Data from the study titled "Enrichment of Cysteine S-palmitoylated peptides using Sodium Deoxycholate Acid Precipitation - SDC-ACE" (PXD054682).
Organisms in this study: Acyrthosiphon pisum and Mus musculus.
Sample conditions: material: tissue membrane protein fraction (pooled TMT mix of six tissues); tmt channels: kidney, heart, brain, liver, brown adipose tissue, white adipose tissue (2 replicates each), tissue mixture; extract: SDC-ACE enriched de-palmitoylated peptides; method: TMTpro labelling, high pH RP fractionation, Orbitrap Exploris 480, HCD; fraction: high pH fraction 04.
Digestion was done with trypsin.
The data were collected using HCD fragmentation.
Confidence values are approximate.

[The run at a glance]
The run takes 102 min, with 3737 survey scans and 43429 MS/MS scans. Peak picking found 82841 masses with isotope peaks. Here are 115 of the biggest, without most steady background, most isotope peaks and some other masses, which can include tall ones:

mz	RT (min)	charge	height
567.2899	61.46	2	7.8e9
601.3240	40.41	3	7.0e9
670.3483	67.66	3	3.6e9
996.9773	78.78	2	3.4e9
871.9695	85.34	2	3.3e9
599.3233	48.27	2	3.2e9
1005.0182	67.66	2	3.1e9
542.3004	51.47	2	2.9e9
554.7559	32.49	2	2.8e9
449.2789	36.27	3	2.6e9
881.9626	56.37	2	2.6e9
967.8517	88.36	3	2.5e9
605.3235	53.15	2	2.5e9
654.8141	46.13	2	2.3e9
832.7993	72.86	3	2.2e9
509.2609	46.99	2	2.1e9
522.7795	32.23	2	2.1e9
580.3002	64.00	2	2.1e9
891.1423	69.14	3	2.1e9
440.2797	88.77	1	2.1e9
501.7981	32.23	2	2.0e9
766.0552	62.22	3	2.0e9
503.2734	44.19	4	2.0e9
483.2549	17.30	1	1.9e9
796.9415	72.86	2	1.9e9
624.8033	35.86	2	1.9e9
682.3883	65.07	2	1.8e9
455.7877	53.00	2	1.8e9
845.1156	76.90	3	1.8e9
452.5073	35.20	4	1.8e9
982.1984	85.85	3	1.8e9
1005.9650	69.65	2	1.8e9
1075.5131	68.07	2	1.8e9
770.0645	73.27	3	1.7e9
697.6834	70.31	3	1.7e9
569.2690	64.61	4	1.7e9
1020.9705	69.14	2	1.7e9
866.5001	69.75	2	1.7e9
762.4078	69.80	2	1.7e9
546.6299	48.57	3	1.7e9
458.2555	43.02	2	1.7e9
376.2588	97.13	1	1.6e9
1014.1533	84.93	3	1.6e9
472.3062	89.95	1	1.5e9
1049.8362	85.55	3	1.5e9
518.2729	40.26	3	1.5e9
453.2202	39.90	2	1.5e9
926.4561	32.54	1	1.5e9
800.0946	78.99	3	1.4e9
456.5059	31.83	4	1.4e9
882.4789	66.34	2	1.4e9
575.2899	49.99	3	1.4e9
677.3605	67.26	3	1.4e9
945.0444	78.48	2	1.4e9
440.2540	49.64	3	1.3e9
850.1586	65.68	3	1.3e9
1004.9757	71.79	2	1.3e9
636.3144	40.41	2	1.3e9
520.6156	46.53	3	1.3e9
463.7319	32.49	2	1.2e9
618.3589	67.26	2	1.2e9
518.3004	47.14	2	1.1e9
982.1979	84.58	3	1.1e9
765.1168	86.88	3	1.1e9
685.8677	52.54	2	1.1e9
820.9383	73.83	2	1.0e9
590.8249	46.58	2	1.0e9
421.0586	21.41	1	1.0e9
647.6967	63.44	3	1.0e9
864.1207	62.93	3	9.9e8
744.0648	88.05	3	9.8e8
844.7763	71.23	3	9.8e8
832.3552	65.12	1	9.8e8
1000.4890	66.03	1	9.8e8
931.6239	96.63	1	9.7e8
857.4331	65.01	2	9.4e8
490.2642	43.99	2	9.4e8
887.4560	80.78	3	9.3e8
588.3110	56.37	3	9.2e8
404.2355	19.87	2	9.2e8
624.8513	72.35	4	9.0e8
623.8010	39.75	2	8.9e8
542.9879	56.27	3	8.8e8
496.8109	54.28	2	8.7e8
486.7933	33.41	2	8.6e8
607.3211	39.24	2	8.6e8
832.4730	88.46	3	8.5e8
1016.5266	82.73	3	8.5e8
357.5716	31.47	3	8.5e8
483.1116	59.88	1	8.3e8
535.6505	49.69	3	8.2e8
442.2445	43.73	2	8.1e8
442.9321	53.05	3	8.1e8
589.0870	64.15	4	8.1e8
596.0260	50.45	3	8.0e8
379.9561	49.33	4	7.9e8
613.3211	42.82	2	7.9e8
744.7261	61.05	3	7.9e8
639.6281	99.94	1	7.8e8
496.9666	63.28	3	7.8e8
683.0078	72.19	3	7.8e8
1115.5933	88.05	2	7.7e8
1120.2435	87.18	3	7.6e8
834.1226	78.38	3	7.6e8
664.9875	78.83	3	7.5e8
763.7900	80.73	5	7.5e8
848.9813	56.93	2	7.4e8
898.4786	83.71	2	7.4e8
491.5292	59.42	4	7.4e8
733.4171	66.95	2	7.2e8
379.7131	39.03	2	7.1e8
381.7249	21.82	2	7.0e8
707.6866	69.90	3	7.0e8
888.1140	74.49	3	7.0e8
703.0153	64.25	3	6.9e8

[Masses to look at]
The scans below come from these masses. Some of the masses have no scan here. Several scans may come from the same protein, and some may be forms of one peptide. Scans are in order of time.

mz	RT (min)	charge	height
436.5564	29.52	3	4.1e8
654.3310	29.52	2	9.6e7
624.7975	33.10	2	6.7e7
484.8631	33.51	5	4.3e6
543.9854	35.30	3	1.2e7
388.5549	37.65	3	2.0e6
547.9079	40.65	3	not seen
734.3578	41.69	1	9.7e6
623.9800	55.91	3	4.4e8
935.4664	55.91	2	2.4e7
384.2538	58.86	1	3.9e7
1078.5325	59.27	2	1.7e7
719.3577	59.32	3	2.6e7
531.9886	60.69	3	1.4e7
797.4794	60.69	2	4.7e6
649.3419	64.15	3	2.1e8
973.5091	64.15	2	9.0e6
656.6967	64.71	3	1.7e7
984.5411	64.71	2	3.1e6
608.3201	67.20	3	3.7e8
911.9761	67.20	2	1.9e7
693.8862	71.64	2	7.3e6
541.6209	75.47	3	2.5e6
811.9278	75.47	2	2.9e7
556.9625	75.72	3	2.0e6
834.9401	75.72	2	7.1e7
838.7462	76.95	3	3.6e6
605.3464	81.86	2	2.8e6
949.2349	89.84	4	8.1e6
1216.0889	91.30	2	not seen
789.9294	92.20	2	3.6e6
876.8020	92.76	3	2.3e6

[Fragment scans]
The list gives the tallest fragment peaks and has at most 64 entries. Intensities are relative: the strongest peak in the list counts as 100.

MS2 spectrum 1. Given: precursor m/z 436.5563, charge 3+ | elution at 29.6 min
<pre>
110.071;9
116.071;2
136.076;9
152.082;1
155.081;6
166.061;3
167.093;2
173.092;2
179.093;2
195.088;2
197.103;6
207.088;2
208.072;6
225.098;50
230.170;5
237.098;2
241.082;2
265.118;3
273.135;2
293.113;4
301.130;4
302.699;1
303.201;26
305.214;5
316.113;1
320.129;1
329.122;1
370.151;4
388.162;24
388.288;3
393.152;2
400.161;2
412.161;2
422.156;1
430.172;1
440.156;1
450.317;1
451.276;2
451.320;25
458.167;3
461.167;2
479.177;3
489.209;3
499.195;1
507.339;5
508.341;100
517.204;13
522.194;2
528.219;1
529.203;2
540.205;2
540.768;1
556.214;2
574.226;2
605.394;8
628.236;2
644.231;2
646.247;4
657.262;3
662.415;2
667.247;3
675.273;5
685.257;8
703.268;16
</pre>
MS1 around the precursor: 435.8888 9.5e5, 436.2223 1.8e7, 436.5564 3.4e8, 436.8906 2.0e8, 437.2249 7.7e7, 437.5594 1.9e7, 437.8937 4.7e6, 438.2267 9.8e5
Peak annotations: 110.07 is immonium H, 136.08 is immonium Y, 155.08 is internal GP, 197.10 is a2, 207.09 is b2-H2O, 225.10 is b2, 265.12 is internal YE-CO, 273.14 is internal HY-CO, 293.11 is internal YE, 301.13 is internal HY, 303.20 is y3^2, 305.21 is cleaved tag, 316.11 is internal EEG, 370.15 is b3-H2O, 388.16 is b3, 412.16 is internal HYE-H2O, 422.16 is internal YEE, 430.17 is internal HYE, 451.32 is y1, 479.18 is internal YEEG, 489.21 is a4, 499.20 is b4-H2O, 508.34 is y2, 517.20 is b4, 605.39 is y3, 628.24 is b5-H2O, 646.25 is b5, 662.42 is y4, 675.27 is a6, 685.26 is b6-H2O, 703.27 is b6
Sequence: SHYEEGPGK(tmtpro), probability 99%
Protein: Cytochrome c oxidase subunit 7C, mitochondrial (Cox7c, P17665)

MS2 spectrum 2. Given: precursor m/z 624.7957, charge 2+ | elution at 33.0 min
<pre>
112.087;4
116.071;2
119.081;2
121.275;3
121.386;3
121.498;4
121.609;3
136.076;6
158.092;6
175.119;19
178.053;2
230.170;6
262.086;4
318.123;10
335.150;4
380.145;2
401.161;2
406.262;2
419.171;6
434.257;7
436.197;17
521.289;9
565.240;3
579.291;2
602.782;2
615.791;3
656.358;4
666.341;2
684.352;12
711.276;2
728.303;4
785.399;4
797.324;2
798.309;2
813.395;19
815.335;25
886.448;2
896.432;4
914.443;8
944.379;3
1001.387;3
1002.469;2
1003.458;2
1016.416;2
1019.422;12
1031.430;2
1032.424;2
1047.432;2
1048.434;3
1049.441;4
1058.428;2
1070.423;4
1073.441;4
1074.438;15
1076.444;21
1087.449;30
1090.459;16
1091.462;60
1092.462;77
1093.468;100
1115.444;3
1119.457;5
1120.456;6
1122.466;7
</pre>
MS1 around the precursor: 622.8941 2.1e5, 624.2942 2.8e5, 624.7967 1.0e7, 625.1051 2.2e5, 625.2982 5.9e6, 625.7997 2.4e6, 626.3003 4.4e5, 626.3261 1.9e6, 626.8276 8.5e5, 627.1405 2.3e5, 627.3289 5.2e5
Peak annotations: 112.09 is immonium R-NH3, 136.08 is immonium Y, 158.09 is y1-NH3, 175.12 is y1, 318.12 is y2-NH3, 335.15 is y2, 380.15 is internal SYE, 406.26 is a1, 419.17 is y3-NH3, 434.26 is b1, 436.20 is y3, 521.29 is b2, 565.24 is y4, 615.79 is precursor-H2O^2, 656.36 is a3, 666.34 is b3-H2O, 684.35 is b3, 711.28 is y5-NH3, 728.30 is y5, 785.40 is a4, 797.32 is y6-H2O, 798.31 is y6-NH3, 813.40 is b4, 815.34 is y6, 886.45 is a5, 896.43 is b5-H2O, 914.44 is b5
Sequence: (tmtpro)-ESYETC(cam)R, probability 99%
Protein: Small ribosomal subunit protein bS21m (Mrps21, P58059)

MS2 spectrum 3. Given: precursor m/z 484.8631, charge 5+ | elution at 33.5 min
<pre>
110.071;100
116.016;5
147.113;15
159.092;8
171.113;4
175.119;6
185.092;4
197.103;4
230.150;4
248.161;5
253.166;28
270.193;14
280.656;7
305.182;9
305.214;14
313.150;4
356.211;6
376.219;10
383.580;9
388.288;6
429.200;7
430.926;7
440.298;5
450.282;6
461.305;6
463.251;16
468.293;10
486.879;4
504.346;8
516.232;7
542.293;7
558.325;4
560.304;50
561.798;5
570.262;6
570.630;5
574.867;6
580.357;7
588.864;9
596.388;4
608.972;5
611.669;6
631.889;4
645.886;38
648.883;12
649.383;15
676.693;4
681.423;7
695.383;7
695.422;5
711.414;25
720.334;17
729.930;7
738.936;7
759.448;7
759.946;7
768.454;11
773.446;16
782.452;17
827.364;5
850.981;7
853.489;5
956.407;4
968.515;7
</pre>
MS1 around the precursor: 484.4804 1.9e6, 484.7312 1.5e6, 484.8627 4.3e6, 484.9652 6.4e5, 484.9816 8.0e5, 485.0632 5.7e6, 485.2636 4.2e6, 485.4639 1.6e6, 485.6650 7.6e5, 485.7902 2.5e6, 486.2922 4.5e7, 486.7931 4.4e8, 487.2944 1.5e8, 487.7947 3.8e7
Peak annotations: -
Sequence: unassigned

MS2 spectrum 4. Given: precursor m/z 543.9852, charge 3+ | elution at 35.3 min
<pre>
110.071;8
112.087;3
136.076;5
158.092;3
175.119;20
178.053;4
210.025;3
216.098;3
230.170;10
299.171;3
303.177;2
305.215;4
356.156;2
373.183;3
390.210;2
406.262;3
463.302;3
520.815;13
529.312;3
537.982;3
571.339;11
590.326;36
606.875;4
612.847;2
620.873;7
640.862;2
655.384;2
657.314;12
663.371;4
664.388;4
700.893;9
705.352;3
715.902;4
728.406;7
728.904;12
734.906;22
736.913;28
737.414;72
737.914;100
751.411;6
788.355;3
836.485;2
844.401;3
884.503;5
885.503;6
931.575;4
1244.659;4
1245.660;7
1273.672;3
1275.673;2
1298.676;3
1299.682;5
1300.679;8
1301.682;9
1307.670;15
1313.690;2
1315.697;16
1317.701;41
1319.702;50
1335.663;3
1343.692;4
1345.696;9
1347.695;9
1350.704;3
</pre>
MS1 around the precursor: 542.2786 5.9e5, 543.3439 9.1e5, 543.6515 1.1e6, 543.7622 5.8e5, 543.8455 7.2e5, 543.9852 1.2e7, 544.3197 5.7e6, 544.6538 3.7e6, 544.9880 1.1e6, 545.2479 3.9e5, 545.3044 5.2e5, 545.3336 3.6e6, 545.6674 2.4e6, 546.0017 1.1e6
Peak annotations: 112.09 is immonium R-NH3, 158.09 is y1-NH3, 175.12 is y1, 303.18 is y2, 305.22 is cleaved tag, 373.18 is y3-NH3, 390.21 is y3, 406.26 is b1, 463.30 is b3^2, 520.82 is b4^2, 537.98 is precursor-H2O^3, 571.34 is b5^2, 590.33 is y5, 612.85 is y8^2, 620.87 is b6^2, 655.38 is b7-H2O^2, 664.39 is b7^2, 705.35 is y6
Sequence: (tmtpro)-TSK(tmtpro)DTVSQR, probability 99%
Protein: AP-2 complex subunit alpha-2 (Ap2a2, P17427)

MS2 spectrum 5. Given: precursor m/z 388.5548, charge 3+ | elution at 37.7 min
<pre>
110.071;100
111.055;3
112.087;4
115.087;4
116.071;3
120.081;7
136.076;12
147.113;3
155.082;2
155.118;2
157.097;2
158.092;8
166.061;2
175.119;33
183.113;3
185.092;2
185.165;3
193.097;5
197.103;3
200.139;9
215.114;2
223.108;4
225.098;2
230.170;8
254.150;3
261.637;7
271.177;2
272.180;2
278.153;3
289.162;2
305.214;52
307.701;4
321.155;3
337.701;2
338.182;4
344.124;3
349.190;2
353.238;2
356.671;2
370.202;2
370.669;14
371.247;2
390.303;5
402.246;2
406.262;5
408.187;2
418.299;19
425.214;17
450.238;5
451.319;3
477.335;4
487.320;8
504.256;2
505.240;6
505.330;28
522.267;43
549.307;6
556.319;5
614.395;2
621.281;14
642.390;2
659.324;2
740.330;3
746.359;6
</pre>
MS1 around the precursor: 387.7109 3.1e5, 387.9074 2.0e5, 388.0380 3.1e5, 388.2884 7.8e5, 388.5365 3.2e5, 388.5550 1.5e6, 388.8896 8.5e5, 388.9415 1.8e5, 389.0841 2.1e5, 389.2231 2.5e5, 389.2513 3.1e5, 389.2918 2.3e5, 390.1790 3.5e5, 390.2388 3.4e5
Peak annotations: 110.07 is immonium H, 112.09 is immonium R-NH3, 136.08 is immonium Y, 157.10 is internal PS-CO, 158.09 is y1-NH3, 175.12 is y1, 185.09 is internal PS, 197.10 is internal SH-CO, 225.10 is internal SH, 261.64 is y4^2, 305.21 is cleaved tag, 321.16 is y2-NH3, 338.18 is y2, 390.30 is a1, 408.19 is y3-NH3, 418.30 is b1, 425.21 is y3, 477.34 is a2, 487.32 is b2-H2O, 504.26 is y4-H2O, 505.24 is y4-NH3, 505.33 is b2, 522.27 is y4, 614.40 is a3, 642.39 is b3, 659.32 is y5, 746.36 is y6
Sequence: (tmtpro)-LSHPSYR, probability 99%
Protein: Dynamin-1 (Dnm1, P39053)

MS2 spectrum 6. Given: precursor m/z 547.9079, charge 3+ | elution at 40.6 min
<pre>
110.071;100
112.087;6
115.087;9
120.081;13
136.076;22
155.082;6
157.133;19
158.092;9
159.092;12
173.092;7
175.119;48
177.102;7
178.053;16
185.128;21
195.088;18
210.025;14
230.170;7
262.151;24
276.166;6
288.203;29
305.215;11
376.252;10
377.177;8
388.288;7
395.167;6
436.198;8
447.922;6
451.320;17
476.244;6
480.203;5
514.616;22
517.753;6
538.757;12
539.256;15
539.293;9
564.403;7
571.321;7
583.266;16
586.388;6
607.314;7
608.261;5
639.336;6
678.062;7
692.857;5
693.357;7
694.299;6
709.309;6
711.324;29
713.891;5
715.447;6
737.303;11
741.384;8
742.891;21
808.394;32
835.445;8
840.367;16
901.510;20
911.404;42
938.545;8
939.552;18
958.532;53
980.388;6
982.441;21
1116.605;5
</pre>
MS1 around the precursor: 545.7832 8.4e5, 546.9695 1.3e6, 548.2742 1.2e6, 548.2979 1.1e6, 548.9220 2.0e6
Peak annotations: 112.09 is immonium R-NH3, 136.08 is immonium Y, 158.09 is y1-NH3, 159.09 is immonium W, 175.12 is y1, 262.15 is y2, 377.18 is y3, 476.24 is y4, 480.20 is b3, 608.26 is b5, 709.31 is a6, 737.30 is b6, 980.39 is b8
Sequence: RYC(cam)AGEENWVDSR, probability 99%
Protein: Phospholipid-transporting ATPase IH (Atp11a, P98197)

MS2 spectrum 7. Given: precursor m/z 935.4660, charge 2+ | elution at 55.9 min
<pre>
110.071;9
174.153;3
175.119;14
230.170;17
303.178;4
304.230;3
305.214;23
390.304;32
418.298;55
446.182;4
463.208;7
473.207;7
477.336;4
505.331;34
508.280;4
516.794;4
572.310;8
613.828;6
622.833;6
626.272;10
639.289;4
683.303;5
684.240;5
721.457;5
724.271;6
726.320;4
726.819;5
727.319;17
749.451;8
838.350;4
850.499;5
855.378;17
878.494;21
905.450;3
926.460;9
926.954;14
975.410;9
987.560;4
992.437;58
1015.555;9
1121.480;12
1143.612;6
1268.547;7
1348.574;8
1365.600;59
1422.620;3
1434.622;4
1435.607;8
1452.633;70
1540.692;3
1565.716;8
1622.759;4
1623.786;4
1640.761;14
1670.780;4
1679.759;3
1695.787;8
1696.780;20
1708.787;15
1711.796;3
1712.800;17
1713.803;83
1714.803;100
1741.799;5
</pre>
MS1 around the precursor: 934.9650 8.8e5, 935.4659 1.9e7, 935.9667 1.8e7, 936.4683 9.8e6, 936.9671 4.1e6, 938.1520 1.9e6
Peak annotations: 110.07 is immonium H, 175.12 is y1, 303.18 is y2, 305.21 is cleaved tag, 390.30 is a1, 418.30 is b1, 446.18 is y3-NH3, 463.21 is y3, 477.34 is a2, 505.33 is b2, 508.28 is b6^2, 572.31 is b7^2, 613.83 is b8-H2O^2, 622.83 is b8^2, 626.27 is y4, 639.29 is internal PFEHQ, 683.30 is y10^2, 721.46 is a4, 726.82 is y11^2, 727.32 is y5, 749.45 is b4, 838.35 is y6-NH3, 850.50 is a5, 855.38 is y6, 878.49 is b5, 926.46 is precursor-H2O^2, 926.95 is precursor-NH3^2, 975.41 is y7-NH3, 987.56 is a6, 992.44 is y7, 1015.56 is b6, 1121.48 is y8, 1143.61 is b7, 1268.55 is y9, 1348.57 is y10-NH3, 1365.60 is y10, 1434.62 is y11-H2O, 1435.61 is y11-NH3, 1452.63 is y11
Sequence: (tmtpro)-ISPFEHQTYC(cam)QR, probability 99%
Protein: Mitogen-activated protein kinase 1 (Mapk1, P63085) (or a close relative)

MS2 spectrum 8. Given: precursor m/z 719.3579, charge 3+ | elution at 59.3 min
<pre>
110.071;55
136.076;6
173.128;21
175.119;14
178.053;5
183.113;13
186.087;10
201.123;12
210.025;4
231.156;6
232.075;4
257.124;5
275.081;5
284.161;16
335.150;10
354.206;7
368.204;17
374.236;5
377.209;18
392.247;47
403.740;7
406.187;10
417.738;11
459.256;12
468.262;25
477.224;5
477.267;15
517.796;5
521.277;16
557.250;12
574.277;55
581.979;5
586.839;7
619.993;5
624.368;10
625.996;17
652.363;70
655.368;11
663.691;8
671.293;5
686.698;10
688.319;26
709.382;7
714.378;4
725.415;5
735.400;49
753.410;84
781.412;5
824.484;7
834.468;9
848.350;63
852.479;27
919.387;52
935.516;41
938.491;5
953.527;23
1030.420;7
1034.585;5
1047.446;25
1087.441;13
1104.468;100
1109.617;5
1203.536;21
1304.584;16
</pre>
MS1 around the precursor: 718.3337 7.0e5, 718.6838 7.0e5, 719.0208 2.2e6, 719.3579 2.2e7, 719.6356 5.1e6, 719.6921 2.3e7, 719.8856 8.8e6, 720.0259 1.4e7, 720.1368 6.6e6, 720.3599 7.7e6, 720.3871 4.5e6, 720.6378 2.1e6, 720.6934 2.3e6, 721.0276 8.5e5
Peak annotations: 136.08 is immonium Y, 173.13 is internal TV-CO, 175.12 is y1, 183.11 is internal TV-H2O, 186.09 is internal GQ, 201.12 is internal TV, 232.08 is internal AC(cam), 257.12 is internal GQA, 275.08 is internal C(cam)N, 335.15 is y2, 392.25 is b1, 406.19 is y3, 477.22 is y4, 557.25 is y5-NH3, 574.28 is y5, 624.37 is a3, 652.36 is b3, 671.29 is y6-NH3, 688.32 is y6, 725.42 is a4, 735.40 is b4-H2O, 753.41 is b4, 824.48 is a5, 834.47 is b5-H2O, 848.35 is y7, 852.48 is b5, 919.39 is y8, 935.52 is b6-H2O, 953.53 is b6, 1030.42 is y9-NH3, 1034.59 is b7-H2O, 1047.45 is y9, 1087.44 is y10-NH3, 1104.47 is y10, 1109.62 is b8, 1203.54 is y11, 1304.58 is y12
Sequence: (tmtpro)-SPYTVTVGQAC(cam)NPAAC(cam)R, probability 99%
Protein: Filamin-A (Flna, Q8BTM8)

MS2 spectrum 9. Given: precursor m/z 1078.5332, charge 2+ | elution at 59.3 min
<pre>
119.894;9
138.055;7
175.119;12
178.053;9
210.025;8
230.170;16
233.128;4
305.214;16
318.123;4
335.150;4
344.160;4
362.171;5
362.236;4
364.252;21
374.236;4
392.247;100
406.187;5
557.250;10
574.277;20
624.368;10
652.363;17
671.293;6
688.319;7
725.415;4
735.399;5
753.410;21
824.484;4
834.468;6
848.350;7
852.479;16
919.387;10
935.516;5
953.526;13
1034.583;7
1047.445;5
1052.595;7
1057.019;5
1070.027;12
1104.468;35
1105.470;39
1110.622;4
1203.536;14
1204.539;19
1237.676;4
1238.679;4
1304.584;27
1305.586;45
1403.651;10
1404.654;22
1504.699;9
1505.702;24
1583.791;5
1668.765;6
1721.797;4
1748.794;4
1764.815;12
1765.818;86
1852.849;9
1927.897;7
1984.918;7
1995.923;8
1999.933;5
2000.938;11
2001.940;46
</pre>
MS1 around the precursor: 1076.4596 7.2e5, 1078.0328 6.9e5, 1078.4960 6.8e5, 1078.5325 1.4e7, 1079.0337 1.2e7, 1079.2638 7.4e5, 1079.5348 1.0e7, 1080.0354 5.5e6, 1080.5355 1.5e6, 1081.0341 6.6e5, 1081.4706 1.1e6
The same neutral mass as scan 8, at another charge and at about the same time. Shared peaks include that scan's y5, y6, y7, y8, y9, y10, y11 and y12.
Peak annotations: 175.12 is y1, 305.21 is cleaved tag, 318.12 is y2-NH3, 335.15 is y2, 344.16 is internal PYT-H2O, 362.17 is internal PYT, 364.25 is a1, 392.25 is b1, 406.19 is y3, 557.25 is y5-NH3, 574.28 is y5, 624.37 is a3, 652.36 is b3, 671.29 is y6-NH3, 688.32 is y6, 725.42 is a4, 735.40 is b4-H2O, 753.41 is b4, 824.48 is a5, 834.47 is b5-H2O, 848.35 is y7, 852.48 is b5, 919.39 is y8, 935.52 is b6-H2O, 953.53 is b6, 1034.58 is b7-H2O, 1047.45 is y9, 1052.60 is b7, 1070.03 is precursor-NH3^2, 1104.47 is y10, 1105.47 is y10 isotope, 1203.54 is y11, 1204.54 is y11 isotope, 1237.68 is b9, 1238.68 is b9 isotope, 1304.58 is y12, 1403.65 is y13, 1504.70 is y14, 1764.82 is y16
Sequence: (tmtpro)-SPYTVTVGQAC(cam)NPAAC(cam)R, probability 99%
Protein: Filamin-A (Flna, Q8BTM8)

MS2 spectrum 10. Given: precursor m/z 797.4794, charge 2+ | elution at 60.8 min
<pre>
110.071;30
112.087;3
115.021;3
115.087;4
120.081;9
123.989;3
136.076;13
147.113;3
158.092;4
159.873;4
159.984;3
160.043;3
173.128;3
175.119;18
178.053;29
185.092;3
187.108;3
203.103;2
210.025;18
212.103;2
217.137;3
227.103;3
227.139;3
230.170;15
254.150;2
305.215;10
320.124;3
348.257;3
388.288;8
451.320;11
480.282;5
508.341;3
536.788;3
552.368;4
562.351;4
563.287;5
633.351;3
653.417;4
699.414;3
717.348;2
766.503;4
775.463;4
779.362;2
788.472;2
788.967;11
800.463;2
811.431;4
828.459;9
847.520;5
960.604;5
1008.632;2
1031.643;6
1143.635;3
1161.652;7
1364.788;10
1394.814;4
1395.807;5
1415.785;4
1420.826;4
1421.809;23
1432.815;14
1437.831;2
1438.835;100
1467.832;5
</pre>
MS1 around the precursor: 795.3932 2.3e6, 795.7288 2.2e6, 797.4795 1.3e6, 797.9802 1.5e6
Peak annotations: 112.09 is immonium R-NH3, 305.22 is cleaved tag, 451.32 is y1, 552.37 is y2, 653.42 is y3, 699.41 is b6, 766.50 is y4, 788.47 is precursor-H2O^2, 788.97 is precursor-NH3^2, 800.46 is a7, 811.43 is b7-NH3, 828.46 is b7, 1008.63 is y6, 1143.64 is b10, 1420.83 is y10-NH3
Sequence: RSTQLLELTTK(tmtpro), probability 90%
Protein: Phospholipid-transporting ATPase IH (Atp11a, P98197)

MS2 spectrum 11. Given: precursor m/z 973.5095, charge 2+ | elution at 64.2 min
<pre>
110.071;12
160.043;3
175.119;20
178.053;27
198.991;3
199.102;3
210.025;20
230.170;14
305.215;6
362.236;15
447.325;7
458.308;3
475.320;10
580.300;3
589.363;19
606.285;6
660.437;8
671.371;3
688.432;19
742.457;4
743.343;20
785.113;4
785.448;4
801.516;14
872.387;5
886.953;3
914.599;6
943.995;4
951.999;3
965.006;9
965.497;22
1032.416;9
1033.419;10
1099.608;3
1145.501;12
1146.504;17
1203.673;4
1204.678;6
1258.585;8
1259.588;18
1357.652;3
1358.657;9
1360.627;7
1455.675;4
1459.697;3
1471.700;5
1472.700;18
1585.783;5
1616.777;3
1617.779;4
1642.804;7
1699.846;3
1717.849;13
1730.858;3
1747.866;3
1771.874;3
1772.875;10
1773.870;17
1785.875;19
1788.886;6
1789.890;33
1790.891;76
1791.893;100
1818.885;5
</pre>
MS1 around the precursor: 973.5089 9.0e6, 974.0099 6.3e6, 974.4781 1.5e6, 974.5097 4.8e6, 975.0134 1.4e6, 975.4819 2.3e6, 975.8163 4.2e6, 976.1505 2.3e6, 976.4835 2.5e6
Peak annotations: 110.07 is immonium H, 175.12 is y1, 305.22 is cleaved tag, 362.24 is b1, 447.33 is a2, 475.32 is b2, 589.36 is b3, 606.29 is y5, 660.44 is a4, 688.43 is b4, 743.34 is y6, 801.52 is b5, 872.39 is y7, 914.60 is b6, 1032.42 is y8, 1033.42 is y8 isotope, 1145.50 is y9, 1203.67 is b8, 1258.59 is y10, 1357.65 is y11, 1471.70 is y12
Sequence: (tmtpro)-GINVILC(cam)EHSNTER, probability 99%
Protein: NIF3-like protein 1 (Nif3l1, Q9EQ80)

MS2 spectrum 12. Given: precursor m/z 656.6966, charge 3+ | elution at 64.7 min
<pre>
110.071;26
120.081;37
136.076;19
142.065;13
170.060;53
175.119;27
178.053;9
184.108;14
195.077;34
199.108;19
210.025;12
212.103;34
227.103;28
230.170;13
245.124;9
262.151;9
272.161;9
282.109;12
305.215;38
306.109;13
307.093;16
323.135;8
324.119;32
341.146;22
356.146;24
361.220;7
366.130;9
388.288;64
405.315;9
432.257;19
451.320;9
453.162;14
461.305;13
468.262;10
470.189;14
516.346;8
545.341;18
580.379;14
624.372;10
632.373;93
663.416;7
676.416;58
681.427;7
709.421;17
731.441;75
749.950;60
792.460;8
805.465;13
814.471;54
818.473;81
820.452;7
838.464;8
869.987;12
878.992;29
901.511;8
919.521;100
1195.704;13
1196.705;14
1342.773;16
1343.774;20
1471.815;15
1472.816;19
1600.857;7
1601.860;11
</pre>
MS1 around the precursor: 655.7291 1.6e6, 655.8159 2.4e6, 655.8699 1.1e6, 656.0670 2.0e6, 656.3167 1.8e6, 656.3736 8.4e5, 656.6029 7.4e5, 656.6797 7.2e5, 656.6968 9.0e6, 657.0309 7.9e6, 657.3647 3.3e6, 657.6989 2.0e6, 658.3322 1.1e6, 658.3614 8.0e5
Peak annotations: 120.08 is immonium F, 175.12 is y1, 184.11 is a2, 195.08 is b2-NH3, 199.11 is internal PE-CO, 212.10 is b2, 227.10 is internal PE, 245.12 is y2-NH3, 262.15 is y2, 272.16 is internal SLA, 305.22 is cleaved tag, 323.14 is b3-H2O, 324.12 is b3-NH3, 341.15 is b3, 356.15 is internal PEE, 361.22 is y3, 432.26 is y4, 453.16 is b4-NH3, 470.19 is b4, 545.34 is y5, 580.38 is internal FK(tmtpro), 632.37 is y6, 663.42 is internal FK(tmtpro)T-H2O, 676.42 is y10^2, 681.43 is internal FK(tmtpro)T, 709.42 is internal EFK(tmtpro), 731.44 is y7, 749.95 is y11^2, 805.47 is y12-H2O^2, 814.47 is y12^2, 818.47 is y8, 838.46 is internal EEFK(tmtpro), 869.99 is y13-H2O^2, 878.99 is y13^2, 901.51 is y9-H2O, 919.52 is y9
Sequence: NPEEFK(tmtpro)TSVSLAVSR, probability 99%
Protein: AP-2 complex subunit alpha-2 (Ap2a2, P17427)

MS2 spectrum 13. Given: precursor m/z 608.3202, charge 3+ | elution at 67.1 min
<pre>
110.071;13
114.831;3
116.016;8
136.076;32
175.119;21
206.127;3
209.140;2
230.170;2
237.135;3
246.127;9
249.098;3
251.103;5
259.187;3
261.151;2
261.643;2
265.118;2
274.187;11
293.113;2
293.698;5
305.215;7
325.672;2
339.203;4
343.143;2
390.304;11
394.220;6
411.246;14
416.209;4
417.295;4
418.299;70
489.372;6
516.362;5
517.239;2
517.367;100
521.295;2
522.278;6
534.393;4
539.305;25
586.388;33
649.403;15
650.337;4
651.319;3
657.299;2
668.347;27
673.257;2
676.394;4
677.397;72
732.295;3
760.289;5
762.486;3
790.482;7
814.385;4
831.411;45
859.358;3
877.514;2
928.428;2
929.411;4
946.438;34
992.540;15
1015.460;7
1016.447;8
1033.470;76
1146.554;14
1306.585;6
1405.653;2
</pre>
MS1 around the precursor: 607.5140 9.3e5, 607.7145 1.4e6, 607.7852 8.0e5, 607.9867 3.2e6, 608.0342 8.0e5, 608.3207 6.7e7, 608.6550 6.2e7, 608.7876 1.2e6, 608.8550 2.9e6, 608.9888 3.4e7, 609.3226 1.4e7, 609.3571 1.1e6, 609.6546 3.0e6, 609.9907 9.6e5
Peak annotations: 110.07 is immonium H, 136.08 is immonium Y, 175.12 is y1, 206.13 is y3^2, 209.14 is internal HV-CO, 237.14 is internal HV, 261.64 is y4-NH3^2, 265.12 is internal YE-CO, 274.19 is y2, 293.11 is internal YE, 305.22 is cleaved tag, 325.67 is y5-H2O^2, 390.30 is a1, 394.22 is y3-NH3, 411.25 is y3, 416.21 is y6^2, 418.30 is b1, 489.37 is a2, 517.24 is y8^2, 517.37 is b2, 521.30 is y4-H2O, 522.28 is y4-NH3, 539.31 is y4, 649.40 is a3, 650.34 is y5-H2O, 651.32 is y5-NH3, 668.35 is y5, 677.40 is b3, 762.49 is a4, 790.48 is b4, 814.39 is y6-NH3, 831.41 is y6, 877.51 is b5, 928.43 is y7-H2O, 929.41 is y7-NH3, 946.44 is y7, 992.54 is b6, 1015.46 is y8-H2O, 1016.45 is y8-NH3, 1033.47 is y8, 1146.55 is y9, 1306.59 is y10, 1405.65 is y11
Sequence: (tmtpro)-LVC(cam)ISDYEQHVR, probability 99%
Protein: 2-Hydroxyacid oxidase 1 (Hao1, Q9WU19)

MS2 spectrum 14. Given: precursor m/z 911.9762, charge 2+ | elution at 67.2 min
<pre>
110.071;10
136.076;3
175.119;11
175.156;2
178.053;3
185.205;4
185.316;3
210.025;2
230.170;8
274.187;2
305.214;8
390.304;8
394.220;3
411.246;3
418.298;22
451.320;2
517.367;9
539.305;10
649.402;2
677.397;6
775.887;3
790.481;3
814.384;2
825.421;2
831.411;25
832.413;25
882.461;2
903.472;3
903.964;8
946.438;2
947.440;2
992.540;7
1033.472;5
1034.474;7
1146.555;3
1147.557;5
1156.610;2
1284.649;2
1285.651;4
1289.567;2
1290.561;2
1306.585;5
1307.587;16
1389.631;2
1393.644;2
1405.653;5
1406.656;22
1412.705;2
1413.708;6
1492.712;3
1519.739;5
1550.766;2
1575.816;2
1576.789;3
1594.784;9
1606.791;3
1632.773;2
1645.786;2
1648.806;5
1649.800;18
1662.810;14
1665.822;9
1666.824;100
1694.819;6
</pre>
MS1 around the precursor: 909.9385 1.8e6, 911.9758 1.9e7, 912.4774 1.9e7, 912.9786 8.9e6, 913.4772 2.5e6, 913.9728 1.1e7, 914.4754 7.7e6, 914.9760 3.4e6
Same neutral mass as scan 13, in a different charge state and at about the same time. Recurring here: scan 13's y3, y4, y6, y7, y8, y9, y10 and y11.
Peak annotations: 110.07 is immonium H, 136.08 is immonium Y, 175.12 is y1, 274.19 is y2, 305.21 is cleaved tag, 390.30 is a1, 394.22 is y3-NH3, 411.25 is y3, 418.30 is b1, 517.37 is b2, 539.31 is y4, 649.40 is a3, 677.40 is b3, 790.48 is b4, 814.38 is y6-NH3, 831.41 is y6, 832.41 is y6 isotope, 946.44 is y7, 947.44 is y7 isotope, 992.54 is b6, 1033.47 is y8, 1146.56 is y9, 1284.65 is b8, 1289.57 is y10-NH3, 1290.56 is y10-NH3 isotope, 1306.59 is y10, 1405.65 is y11, 1412.71 is b9
Sequence: (tmtpro)-LVC(cam)ISDYEQHVR, probability 99%
Protein: 2-Hydroxyacid oxidase 1 (Hao1, Q9WU19)

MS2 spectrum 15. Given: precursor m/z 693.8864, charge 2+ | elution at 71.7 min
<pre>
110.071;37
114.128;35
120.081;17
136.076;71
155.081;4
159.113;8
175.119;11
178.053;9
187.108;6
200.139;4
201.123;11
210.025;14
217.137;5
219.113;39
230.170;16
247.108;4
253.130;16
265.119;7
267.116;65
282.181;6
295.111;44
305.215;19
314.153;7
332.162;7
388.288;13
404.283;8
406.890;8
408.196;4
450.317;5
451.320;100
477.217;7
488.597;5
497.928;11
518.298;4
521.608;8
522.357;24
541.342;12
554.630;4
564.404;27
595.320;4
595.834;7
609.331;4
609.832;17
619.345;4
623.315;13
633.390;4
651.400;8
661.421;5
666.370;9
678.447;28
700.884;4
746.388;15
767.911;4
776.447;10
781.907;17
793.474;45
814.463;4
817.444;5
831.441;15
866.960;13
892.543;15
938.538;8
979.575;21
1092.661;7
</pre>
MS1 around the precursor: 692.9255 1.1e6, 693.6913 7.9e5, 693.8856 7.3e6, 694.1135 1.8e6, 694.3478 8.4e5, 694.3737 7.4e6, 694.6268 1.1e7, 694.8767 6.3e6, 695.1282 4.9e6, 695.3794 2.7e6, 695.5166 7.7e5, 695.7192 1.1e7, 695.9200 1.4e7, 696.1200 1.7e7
Peak annotations: 136.08 is immonium Y, 159.11 is internal SV-CO, 187.11 is internal SV, 201.12 is internal LS, 267.12 is a2, 295.11 is b2, 305.22 is cleaved tag, 314.15 is internal MLS-H2O, 332.16 is internal MLS, 408.20 is b3, 451.32 is y1, 477.22 is b4-H2O, 564.40 is y2, 661.42 is y3-NH3, 678.45 is y3, 776.45 is y4-NH3, 793.47 is y4, 892.54 is y5, 979.58 is y6, 1092.66 is y7
Sequence: YMLSVDNLK(tmtpro), probability 99%
Protein: Dynamin-1 (Dnm1, P39053)

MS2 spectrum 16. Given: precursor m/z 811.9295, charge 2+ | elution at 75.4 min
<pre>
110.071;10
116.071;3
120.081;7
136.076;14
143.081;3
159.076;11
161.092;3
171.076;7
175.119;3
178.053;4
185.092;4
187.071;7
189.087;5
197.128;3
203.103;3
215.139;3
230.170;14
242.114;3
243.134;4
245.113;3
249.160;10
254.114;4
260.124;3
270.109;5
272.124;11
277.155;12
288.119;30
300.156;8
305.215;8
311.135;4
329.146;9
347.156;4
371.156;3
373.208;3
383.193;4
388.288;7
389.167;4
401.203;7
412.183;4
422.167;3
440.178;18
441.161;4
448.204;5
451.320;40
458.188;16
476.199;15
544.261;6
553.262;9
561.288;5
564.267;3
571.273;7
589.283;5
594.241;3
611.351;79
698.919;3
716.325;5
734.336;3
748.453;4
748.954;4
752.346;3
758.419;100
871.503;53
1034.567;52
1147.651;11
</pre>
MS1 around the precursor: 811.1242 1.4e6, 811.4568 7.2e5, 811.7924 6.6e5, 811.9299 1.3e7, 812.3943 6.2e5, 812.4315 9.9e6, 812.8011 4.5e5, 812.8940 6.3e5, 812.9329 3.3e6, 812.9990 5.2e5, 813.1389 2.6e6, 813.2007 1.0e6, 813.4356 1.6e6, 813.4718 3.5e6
Peak annotations: 120.08 is immonium F, 136.08 is immonium Y, 159.08 is internal TG, 161.09 is a2, 171.08 is b2-H2O, 185.09 is internal TT-H2O, 187.07 is internal GE, 189.09 is b2, 203.10 is internal TT, 215.14 is internal EI-CO, 242.11 is internal TTG-H2O, 243.13 is internal EI, 249.16 is internal IY-CO, 260.12 is internal TTG, 270.11 is internal TGE-H2O, 272.12 is b3-H2O, 277.16 is internal IY, 288.12 is internal TGE, 300.16 is internal GEI, 305.22 is cleaved tag, 329.15 is b4-H2O, 347.16 is b4, 389.17 is internal TTGE, 401.20 is internal TGEI, 448.20 is a5, 451.32 is y1, 458.19 is b5-H2O, 476.20 is b5, 561.29 is a6, 571.27 is b6-H2O, 589.28 is b6, 611.35 is y2, 734.34 is b7-H2O, 752.35 is b7, 758.42 is y3, 871.50 is y4, 1034.57 is y5, 1147.65 is y6
Sequence: STTGEIYLFC(cam)K(tmtpro), probability 99%
Protein: Phospholipid-transporting ATPase IH (Atp11a, P98197)

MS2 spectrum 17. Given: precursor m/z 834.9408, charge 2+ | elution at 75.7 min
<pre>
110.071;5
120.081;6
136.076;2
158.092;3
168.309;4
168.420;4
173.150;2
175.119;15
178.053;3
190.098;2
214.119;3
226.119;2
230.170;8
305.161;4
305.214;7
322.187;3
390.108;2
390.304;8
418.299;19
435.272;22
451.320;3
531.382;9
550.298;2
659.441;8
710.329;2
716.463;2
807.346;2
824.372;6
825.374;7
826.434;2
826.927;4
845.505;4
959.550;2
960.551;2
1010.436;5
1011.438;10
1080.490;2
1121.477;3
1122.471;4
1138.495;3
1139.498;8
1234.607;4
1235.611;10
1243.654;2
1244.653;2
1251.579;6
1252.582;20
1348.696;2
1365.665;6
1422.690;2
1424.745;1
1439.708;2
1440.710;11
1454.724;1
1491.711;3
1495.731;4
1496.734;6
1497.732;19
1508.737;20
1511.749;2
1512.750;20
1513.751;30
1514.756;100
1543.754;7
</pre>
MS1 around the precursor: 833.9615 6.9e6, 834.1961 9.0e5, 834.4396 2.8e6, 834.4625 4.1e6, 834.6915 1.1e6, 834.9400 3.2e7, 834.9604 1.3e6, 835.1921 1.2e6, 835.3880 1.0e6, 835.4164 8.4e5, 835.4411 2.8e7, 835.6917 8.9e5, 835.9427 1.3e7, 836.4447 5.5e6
Peak annotations: 120.08 is immonium F, 158.09 is y1-NH3, 175.12 is y1, 305.16 is y2-NH3, 305.21 is cleaved tag, 322.19 is y2, 390.11 is internal NC(cam)D, 390.30 is a1, 418.30 is b1, 435.27 is y3, 531.38 is b2, 550.30 is y4, 659.44 is b3, 710.33 is y5, 716.46 is b4, 807.35 is y6-NH3, 824.37 is y6, 825.37 is y6 isotope, 845.51 is b5, 959.55 is b6, 1010.44 is y8, 1121.48 is y9-NH3, 1138.50 is y9, 1234.61 is b8, 1251.58 is y10
Sequence: (tmtpro)-LLQGENC(cam)DIFR, probability 99%
Protein: 3',5'-cyclic-AMP phosphodiesterase 4C (Pde4c, Q3UEI1)

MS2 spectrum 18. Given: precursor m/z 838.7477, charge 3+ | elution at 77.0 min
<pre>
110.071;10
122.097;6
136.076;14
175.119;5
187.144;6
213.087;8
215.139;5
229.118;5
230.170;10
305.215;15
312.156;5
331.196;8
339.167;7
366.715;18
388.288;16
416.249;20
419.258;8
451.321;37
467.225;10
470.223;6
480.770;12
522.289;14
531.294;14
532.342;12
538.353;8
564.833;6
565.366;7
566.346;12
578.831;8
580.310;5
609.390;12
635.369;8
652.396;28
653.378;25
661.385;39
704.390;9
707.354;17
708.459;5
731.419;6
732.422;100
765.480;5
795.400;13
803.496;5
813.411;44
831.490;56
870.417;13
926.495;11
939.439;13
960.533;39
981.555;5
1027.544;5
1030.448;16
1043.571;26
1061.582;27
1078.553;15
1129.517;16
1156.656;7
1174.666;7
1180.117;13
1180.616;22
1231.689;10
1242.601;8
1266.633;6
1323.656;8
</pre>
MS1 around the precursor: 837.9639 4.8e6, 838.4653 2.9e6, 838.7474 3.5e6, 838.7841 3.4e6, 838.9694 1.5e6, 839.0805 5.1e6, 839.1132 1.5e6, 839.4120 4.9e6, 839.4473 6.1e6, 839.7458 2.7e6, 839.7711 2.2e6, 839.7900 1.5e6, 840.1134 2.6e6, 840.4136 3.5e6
Peak annotations: 136.08 is immonium Y, 305.22 is cleaved tag, 451.32 is y1, 565.37 is y2, 635.37 is y3-NH3, 652.40 is y3, 707.35 is b4, 765.48 is y4, 870.42 is b5, 981.56 is y6, 1030.45 is b6, 1129.52 is b7, 1242.60 is b8
Sequence: (tmtpro)-GTEDYC(cam)VIC(cam)MDTISNK(tmtpro), probability 99%
Protein: E3 ubiquitin-protein ligase DTX3L (Dtx3l, Q3UIR3)

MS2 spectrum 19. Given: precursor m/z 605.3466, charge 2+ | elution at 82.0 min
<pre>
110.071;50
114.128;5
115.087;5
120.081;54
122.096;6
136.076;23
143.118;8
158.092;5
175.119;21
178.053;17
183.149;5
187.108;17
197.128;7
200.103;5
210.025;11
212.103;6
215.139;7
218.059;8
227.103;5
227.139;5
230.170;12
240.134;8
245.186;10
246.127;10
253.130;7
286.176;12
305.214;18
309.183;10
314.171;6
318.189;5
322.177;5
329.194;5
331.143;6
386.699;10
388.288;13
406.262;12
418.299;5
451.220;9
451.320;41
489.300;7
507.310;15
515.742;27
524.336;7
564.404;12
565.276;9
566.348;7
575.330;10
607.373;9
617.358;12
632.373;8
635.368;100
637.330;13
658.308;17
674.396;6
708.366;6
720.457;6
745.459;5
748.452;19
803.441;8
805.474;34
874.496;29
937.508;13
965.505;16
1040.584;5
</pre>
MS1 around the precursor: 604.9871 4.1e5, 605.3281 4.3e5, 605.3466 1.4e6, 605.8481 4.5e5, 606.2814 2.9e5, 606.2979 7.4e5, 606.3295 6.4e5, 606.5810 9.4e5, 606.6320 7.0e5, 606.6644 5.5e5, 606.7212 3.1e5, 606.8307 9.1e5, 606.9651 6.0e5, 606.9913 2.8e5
Peak annotations: 245.19 is y2, 305.21 is cleaved tag, 331.14 is internal IGC(cam), 406.26 is b1, 489.30 is b2-H2O, 507.31 is b2, 607.37 is a3, 617.36 is b3-H2O, 635.37 is b3, 720.46 is a4, 748.45 is b4, 805.47 is b5, 937.51 is a6, 965.51 is b6
Sequence: (tmtpro)-TTQIGC(cam)LL, probability 99%
Protein: AP-2 complex subunit alpha-2 (Ap2a2, P17427)

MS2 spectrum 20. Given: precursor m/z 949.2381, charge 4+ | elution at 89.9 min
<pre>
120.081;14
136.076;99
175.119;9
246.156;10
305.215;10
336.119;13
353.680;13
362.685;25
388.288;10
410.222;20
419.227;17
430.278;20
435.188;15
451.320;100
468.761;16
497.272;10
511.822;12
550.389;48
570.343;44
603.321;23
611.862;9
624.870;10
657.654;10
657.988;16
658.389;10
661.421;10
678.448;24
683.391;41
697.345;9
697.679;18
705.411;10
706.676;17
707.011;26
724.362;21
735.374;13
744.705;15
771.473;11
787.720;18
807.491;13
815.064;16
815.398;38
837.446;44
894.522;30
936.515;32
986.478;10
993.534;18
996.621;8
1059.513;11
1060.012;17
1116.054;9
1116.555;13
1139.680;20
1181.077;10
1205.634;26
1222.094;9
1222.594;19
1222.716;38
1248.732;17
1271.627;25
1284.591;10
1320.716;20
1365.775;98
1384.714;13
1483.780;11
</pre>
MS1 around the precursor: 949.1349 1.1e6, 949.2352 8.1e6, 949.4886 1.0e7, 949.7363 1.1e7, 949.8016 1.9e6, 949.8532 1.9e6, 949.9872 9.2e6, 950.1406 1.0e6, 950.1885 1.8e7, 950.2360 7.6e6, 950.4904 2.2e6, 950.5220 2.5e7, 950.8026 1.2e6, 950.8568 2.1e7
Peak annotations: 120.08 is immonium F, 136.08 is immonium Y, 175.12 is y1, 305.22 is cleaved tag, 353.68 is y6-H2O^2, 362.69 is y6^2, 410.22 is y7-H2O^2, 419.23 is y7^2, 468.76 is y8^2, 697.35 is b3, 724.36 is y6, 735.37 is b9^2, 837.45 is y7, 936.52 is y8
Sequence: (tmtpro)-DNYM(ox)EILNRENDIERFELLEVLTFDSVR at M+1, probability 35%
Protein: Phospholipid-transporting ATPase IH (Atp11a, P98197), if the peptide is right

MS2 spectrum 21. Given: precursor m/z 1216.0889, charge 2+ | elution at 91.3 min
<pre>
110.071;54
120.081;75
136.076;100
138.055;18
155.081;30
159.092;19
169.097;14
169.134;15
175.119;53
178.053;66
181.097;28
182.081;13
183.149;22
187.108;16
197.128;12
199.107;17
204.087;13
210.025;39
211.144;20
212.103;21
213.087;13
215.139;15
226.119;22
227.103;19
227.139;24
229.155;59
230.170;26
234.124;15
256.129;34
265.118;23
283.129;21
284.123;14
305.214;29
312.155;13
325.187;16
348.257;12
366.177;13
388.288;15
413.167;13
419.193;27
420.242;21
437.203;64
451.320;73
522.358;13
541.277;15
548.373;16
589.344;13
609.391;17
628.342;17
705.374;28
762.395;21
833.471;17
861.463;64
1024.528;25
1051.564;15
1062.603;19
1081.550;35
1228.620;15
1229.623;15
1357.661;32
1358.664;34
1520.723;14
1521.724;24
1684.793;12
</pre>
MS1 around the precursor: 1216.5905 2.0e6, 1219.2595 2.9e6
Peak annotations: 120.08 is immonium F, 136.08 is immonium Y, 182.08 is y1, 256.13 is internal PGT, 265.12 is y2-H2O, 283.13 is y2, 305.21 is cleaved tag, 419.19 is y4-H2O, 420.24 is b1, 437.20 is y4, 705.37 is b4, 762.40 is b5, 833.47 is a6, 861.46 is b6, 1024.53 is b7, 1081.55 is b8, 1228.62 is b9, 1229.62 is b9 isotope, 1357.66 is b10, 1358.66 is b10 isotope, 1520.72 is b11, 1521.72 is b11 isotope
Sequence: (tmtpro)-DLGDGVYGFEYYPTIPGTY, probability 99%
Protein: Filamin-A (Flna, Q8BTM8)

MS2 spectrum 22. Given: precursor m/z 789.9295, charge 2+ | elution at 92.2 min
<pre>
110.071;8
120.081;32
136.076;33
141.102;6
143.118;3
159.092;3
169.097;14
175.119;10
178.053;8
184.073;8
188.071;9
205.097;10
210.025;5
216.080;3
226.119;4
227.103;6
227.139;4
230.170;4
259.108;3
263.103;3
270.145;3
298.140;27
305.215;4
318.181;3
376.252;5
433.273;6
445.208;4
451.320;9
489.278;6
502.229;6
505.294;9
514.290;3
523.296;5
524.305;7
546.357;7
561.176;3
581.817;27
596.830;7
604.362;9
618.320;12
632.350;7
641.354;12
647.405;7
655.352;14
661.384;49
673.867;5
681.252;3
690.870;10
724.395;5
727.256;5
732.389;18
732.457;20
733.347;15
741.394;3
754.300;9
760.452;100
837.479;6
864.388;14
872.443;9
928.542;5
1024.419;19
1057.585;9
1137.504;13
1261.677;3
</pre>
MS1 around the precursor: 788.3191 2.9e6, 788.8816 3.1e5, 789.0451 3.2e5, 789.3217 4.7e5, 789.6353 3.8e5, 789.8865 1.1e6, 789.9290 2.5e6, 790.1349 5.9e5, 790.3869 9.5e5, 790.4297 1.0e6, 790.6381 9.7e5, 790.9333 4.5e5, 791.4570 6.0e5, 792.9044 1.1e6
Peak annotations: 120.08 is immonium F, 159.09 is immonium W, 205.10 is y1, 298.14 is internal PAE, 305.22 is cleaved tag, 318.18 is y2, 376.25 is b1, 445.21 is internal PAEF, 502.23 is internal PAEFG, 505.29 is b2, 604.36 is b3, 661.38 is b4, 732.46 is a5, 760.45 is b5, 928.54 is b7, 1057.59 is b8, 1261.68 is b10
Sequence: (tmtpro)-AEVGVPAEFGIW, probability 99%
Protein: Filamin-A (Flna, Q8BTM8)

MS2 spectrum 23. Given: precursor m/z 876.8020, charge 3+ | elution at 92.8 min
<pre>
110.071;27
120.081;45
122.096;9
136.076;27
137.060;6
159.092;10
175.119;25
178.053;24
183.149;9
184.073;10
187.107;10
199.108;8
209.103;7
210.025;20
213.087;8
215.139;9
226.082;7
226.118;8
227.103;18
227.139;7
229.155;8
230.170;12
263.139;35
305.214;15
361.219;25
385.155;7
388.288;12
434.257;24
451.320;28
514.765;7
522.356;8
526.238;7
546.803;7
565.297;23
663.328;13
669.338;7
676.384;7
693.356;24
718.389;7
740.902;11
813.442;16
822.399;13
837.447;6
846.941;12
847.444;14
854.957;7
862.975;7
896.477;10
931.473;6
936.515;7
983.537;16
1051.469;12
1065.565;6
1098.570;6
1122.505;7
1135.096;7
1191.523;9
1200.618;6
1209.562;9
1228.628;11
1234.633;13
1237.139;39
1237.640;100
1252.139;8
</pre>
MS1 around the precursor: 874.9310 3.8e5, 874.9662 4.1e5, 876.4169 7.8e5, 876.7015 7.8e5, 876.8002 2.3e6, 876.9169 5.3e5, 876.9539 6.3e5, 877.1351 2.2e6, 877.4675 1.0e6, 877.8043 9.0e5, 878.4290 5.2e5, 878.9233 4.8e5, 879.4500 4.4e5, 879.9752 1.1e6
Peak annotations: 120.08 is immonium F, 175.12 is y1, 305.21 is cleaved tag, 361.22 is y3, 434.26 is b1, 663.33 is b3, 669.34 is b8^2, 837.45 is y7, 846.94 is b11^2, 847.44 is b11^2 isotope, 896.48 is b12^2, 936.52 is y8, 983.54 is y16^2, 1065.57 is y9
Sequence: (tmtpro)-ENDIERFELLEVLTFDSVR, probability 90%
Protein: Phospholipid-transporting ATPase IH (Atp11a, P98197)

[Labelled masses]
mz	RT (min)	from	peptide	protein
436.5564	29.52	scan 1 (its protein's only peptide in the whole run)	SHYEEGPGK(tmtpro)	Cox7c (rests on one peptide)
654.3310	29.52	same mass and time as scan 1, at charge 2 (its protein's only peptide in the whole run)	SHYEEGPGK(tmtpro)	Cox7c (rests on one peptide)
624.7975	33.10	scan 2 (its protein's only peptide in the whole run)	(tmtpro)-ESYETC(cam)R	Mrps21 (rests on one peptide)
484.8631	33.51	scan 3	unknown	-
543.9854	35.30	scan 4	(tmtpro)-TSK(tmtpro)DTVSQR	Ap2a2
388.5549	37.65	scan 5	(tmtpro)-LSHPSYR	Dnm1
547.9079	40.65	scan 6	RYC(cam)AGEENWVDSR	Atp11a
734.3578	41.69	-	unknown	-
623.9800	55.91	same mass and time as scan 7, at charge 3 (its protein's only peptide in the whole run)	(tmtpro)-ISPFEHQTYC(cam)QR	Mapk1 (or a close relative) (rests on one peptide)
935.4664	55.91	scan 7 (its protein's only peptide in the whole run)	(tmtpro)-ISPFEHQTYC(cam)QR	Mapk1 (or a close relative) (rests on one peptide)
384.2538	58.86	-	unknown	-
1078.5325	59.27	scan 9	(tmtpro)-SPYTVTVGQAC(cam)NPAAC(cam)R	Flna
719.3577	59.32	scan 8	(tmtpro)-SPYTVTVGQAC(cam)NPAAC(cam)R	Flna
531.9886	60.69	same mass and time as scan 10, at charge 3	RSTQLLELTTK(tmtpro)	Atp11a
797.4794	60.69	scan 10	RSTQLLELTTK(tmtpro)	Atp11a
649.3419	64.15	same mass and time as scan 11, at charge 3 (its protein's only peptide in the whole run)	(tmtpro)-GINVILC(cam)EHSNTER	Nif3l1 (rests on one peptide)
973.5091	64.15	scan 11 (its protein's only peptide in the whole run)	(tmtpro)-GINVILC(cam)EHSNTER	Nif3l1 (rests on one peptide)
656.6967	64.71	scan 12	NPEEFK(tmtpro)TSVSLAVSR	Ap2a2
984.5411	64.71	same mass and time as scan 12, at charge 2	NPEEFK(tmtpro)TSVSLAVSR	Ap2a2
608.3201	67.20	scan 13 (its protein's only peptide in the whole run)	(tmtpro)-LVC(cam)ISDYEQHVR	Hao1 (rests on one peptide)
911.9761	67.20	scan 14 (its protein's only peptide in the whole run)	(tmtpro)-LVC(cam)ISDYEQHVR	Hao1 (rests on one peptide)
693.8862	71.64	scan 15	YMLSVDNLK(tmtpro)	Dnm1
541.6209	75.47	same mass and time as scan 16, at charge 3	STTGEIYLFC(cam)K(tmtpro)	Atp11a
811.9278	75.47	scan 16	STTGEIYLFC(cam)K(tmtpro)	Atp11a
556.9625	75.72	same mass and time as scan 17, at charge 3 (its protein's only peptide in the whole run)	(tmtpro)-LLQGENC(cam)DIFR	Pde4c (rests on one peptide)
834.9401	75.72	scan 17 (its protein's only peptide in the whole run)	(tmtpro)-LLQGENC(cam)DIFR	Pde4c (rests on one peptide)
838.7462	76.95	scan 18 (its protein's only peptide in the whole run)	(tmtpro)-GTEDYC(cam)VIC(cam)MDTISNK(tmtpro)	Dtx3l (rests on one peptide)
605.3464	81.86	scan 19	(tmtpro)-TTQIGC(cam)LL	Ap2a2
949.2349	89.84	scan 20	(tmtpro)-DNYM(ox)EILNRENDIERFELLEVLTFDSVR at M+1 (only a guess)	Atp11a, if the peptide is right
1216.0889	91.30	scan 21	(tmtpro)-DLGDGVYGFEYYPTIPGTY	Flna
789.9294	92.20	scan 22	(tmtpro)-AEVGVPAEFGIW	Flna
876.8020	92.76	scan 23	(tmtpro)-ENDIERFELLEVLTFDSVR	Atp11a

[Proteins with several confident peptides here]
- Scans 4, 12 and 19: 3 peptides of AP-2 complex subunit alpha-2 (Ap2a2, P17427). These scans cover residues 218-232, 897-904 and 921-929 of its 938 residues.
- Scans 5 and 15: 2 peptides of Dynamin-1 (Dnm1, P39053). These scans cover residues 260-266 and 563-571 of its 867 residues.
- Scans 6, 10, 16 and 23: 4 peptides of Phospholipid-transporting ATPase IH (Atp11a, P98197). These scans cover residues 12-24, 541-559, 568-578 and 708-718 of its 1187 residues. Scan 20 may belong here too.
- Scans 8, 9, 21 and 22: 3 peptides of Filamin-A (Flna, Q8BTM8). These scans cover residues 468-484, 532-550 and 2251-2262 of its 2647 residues.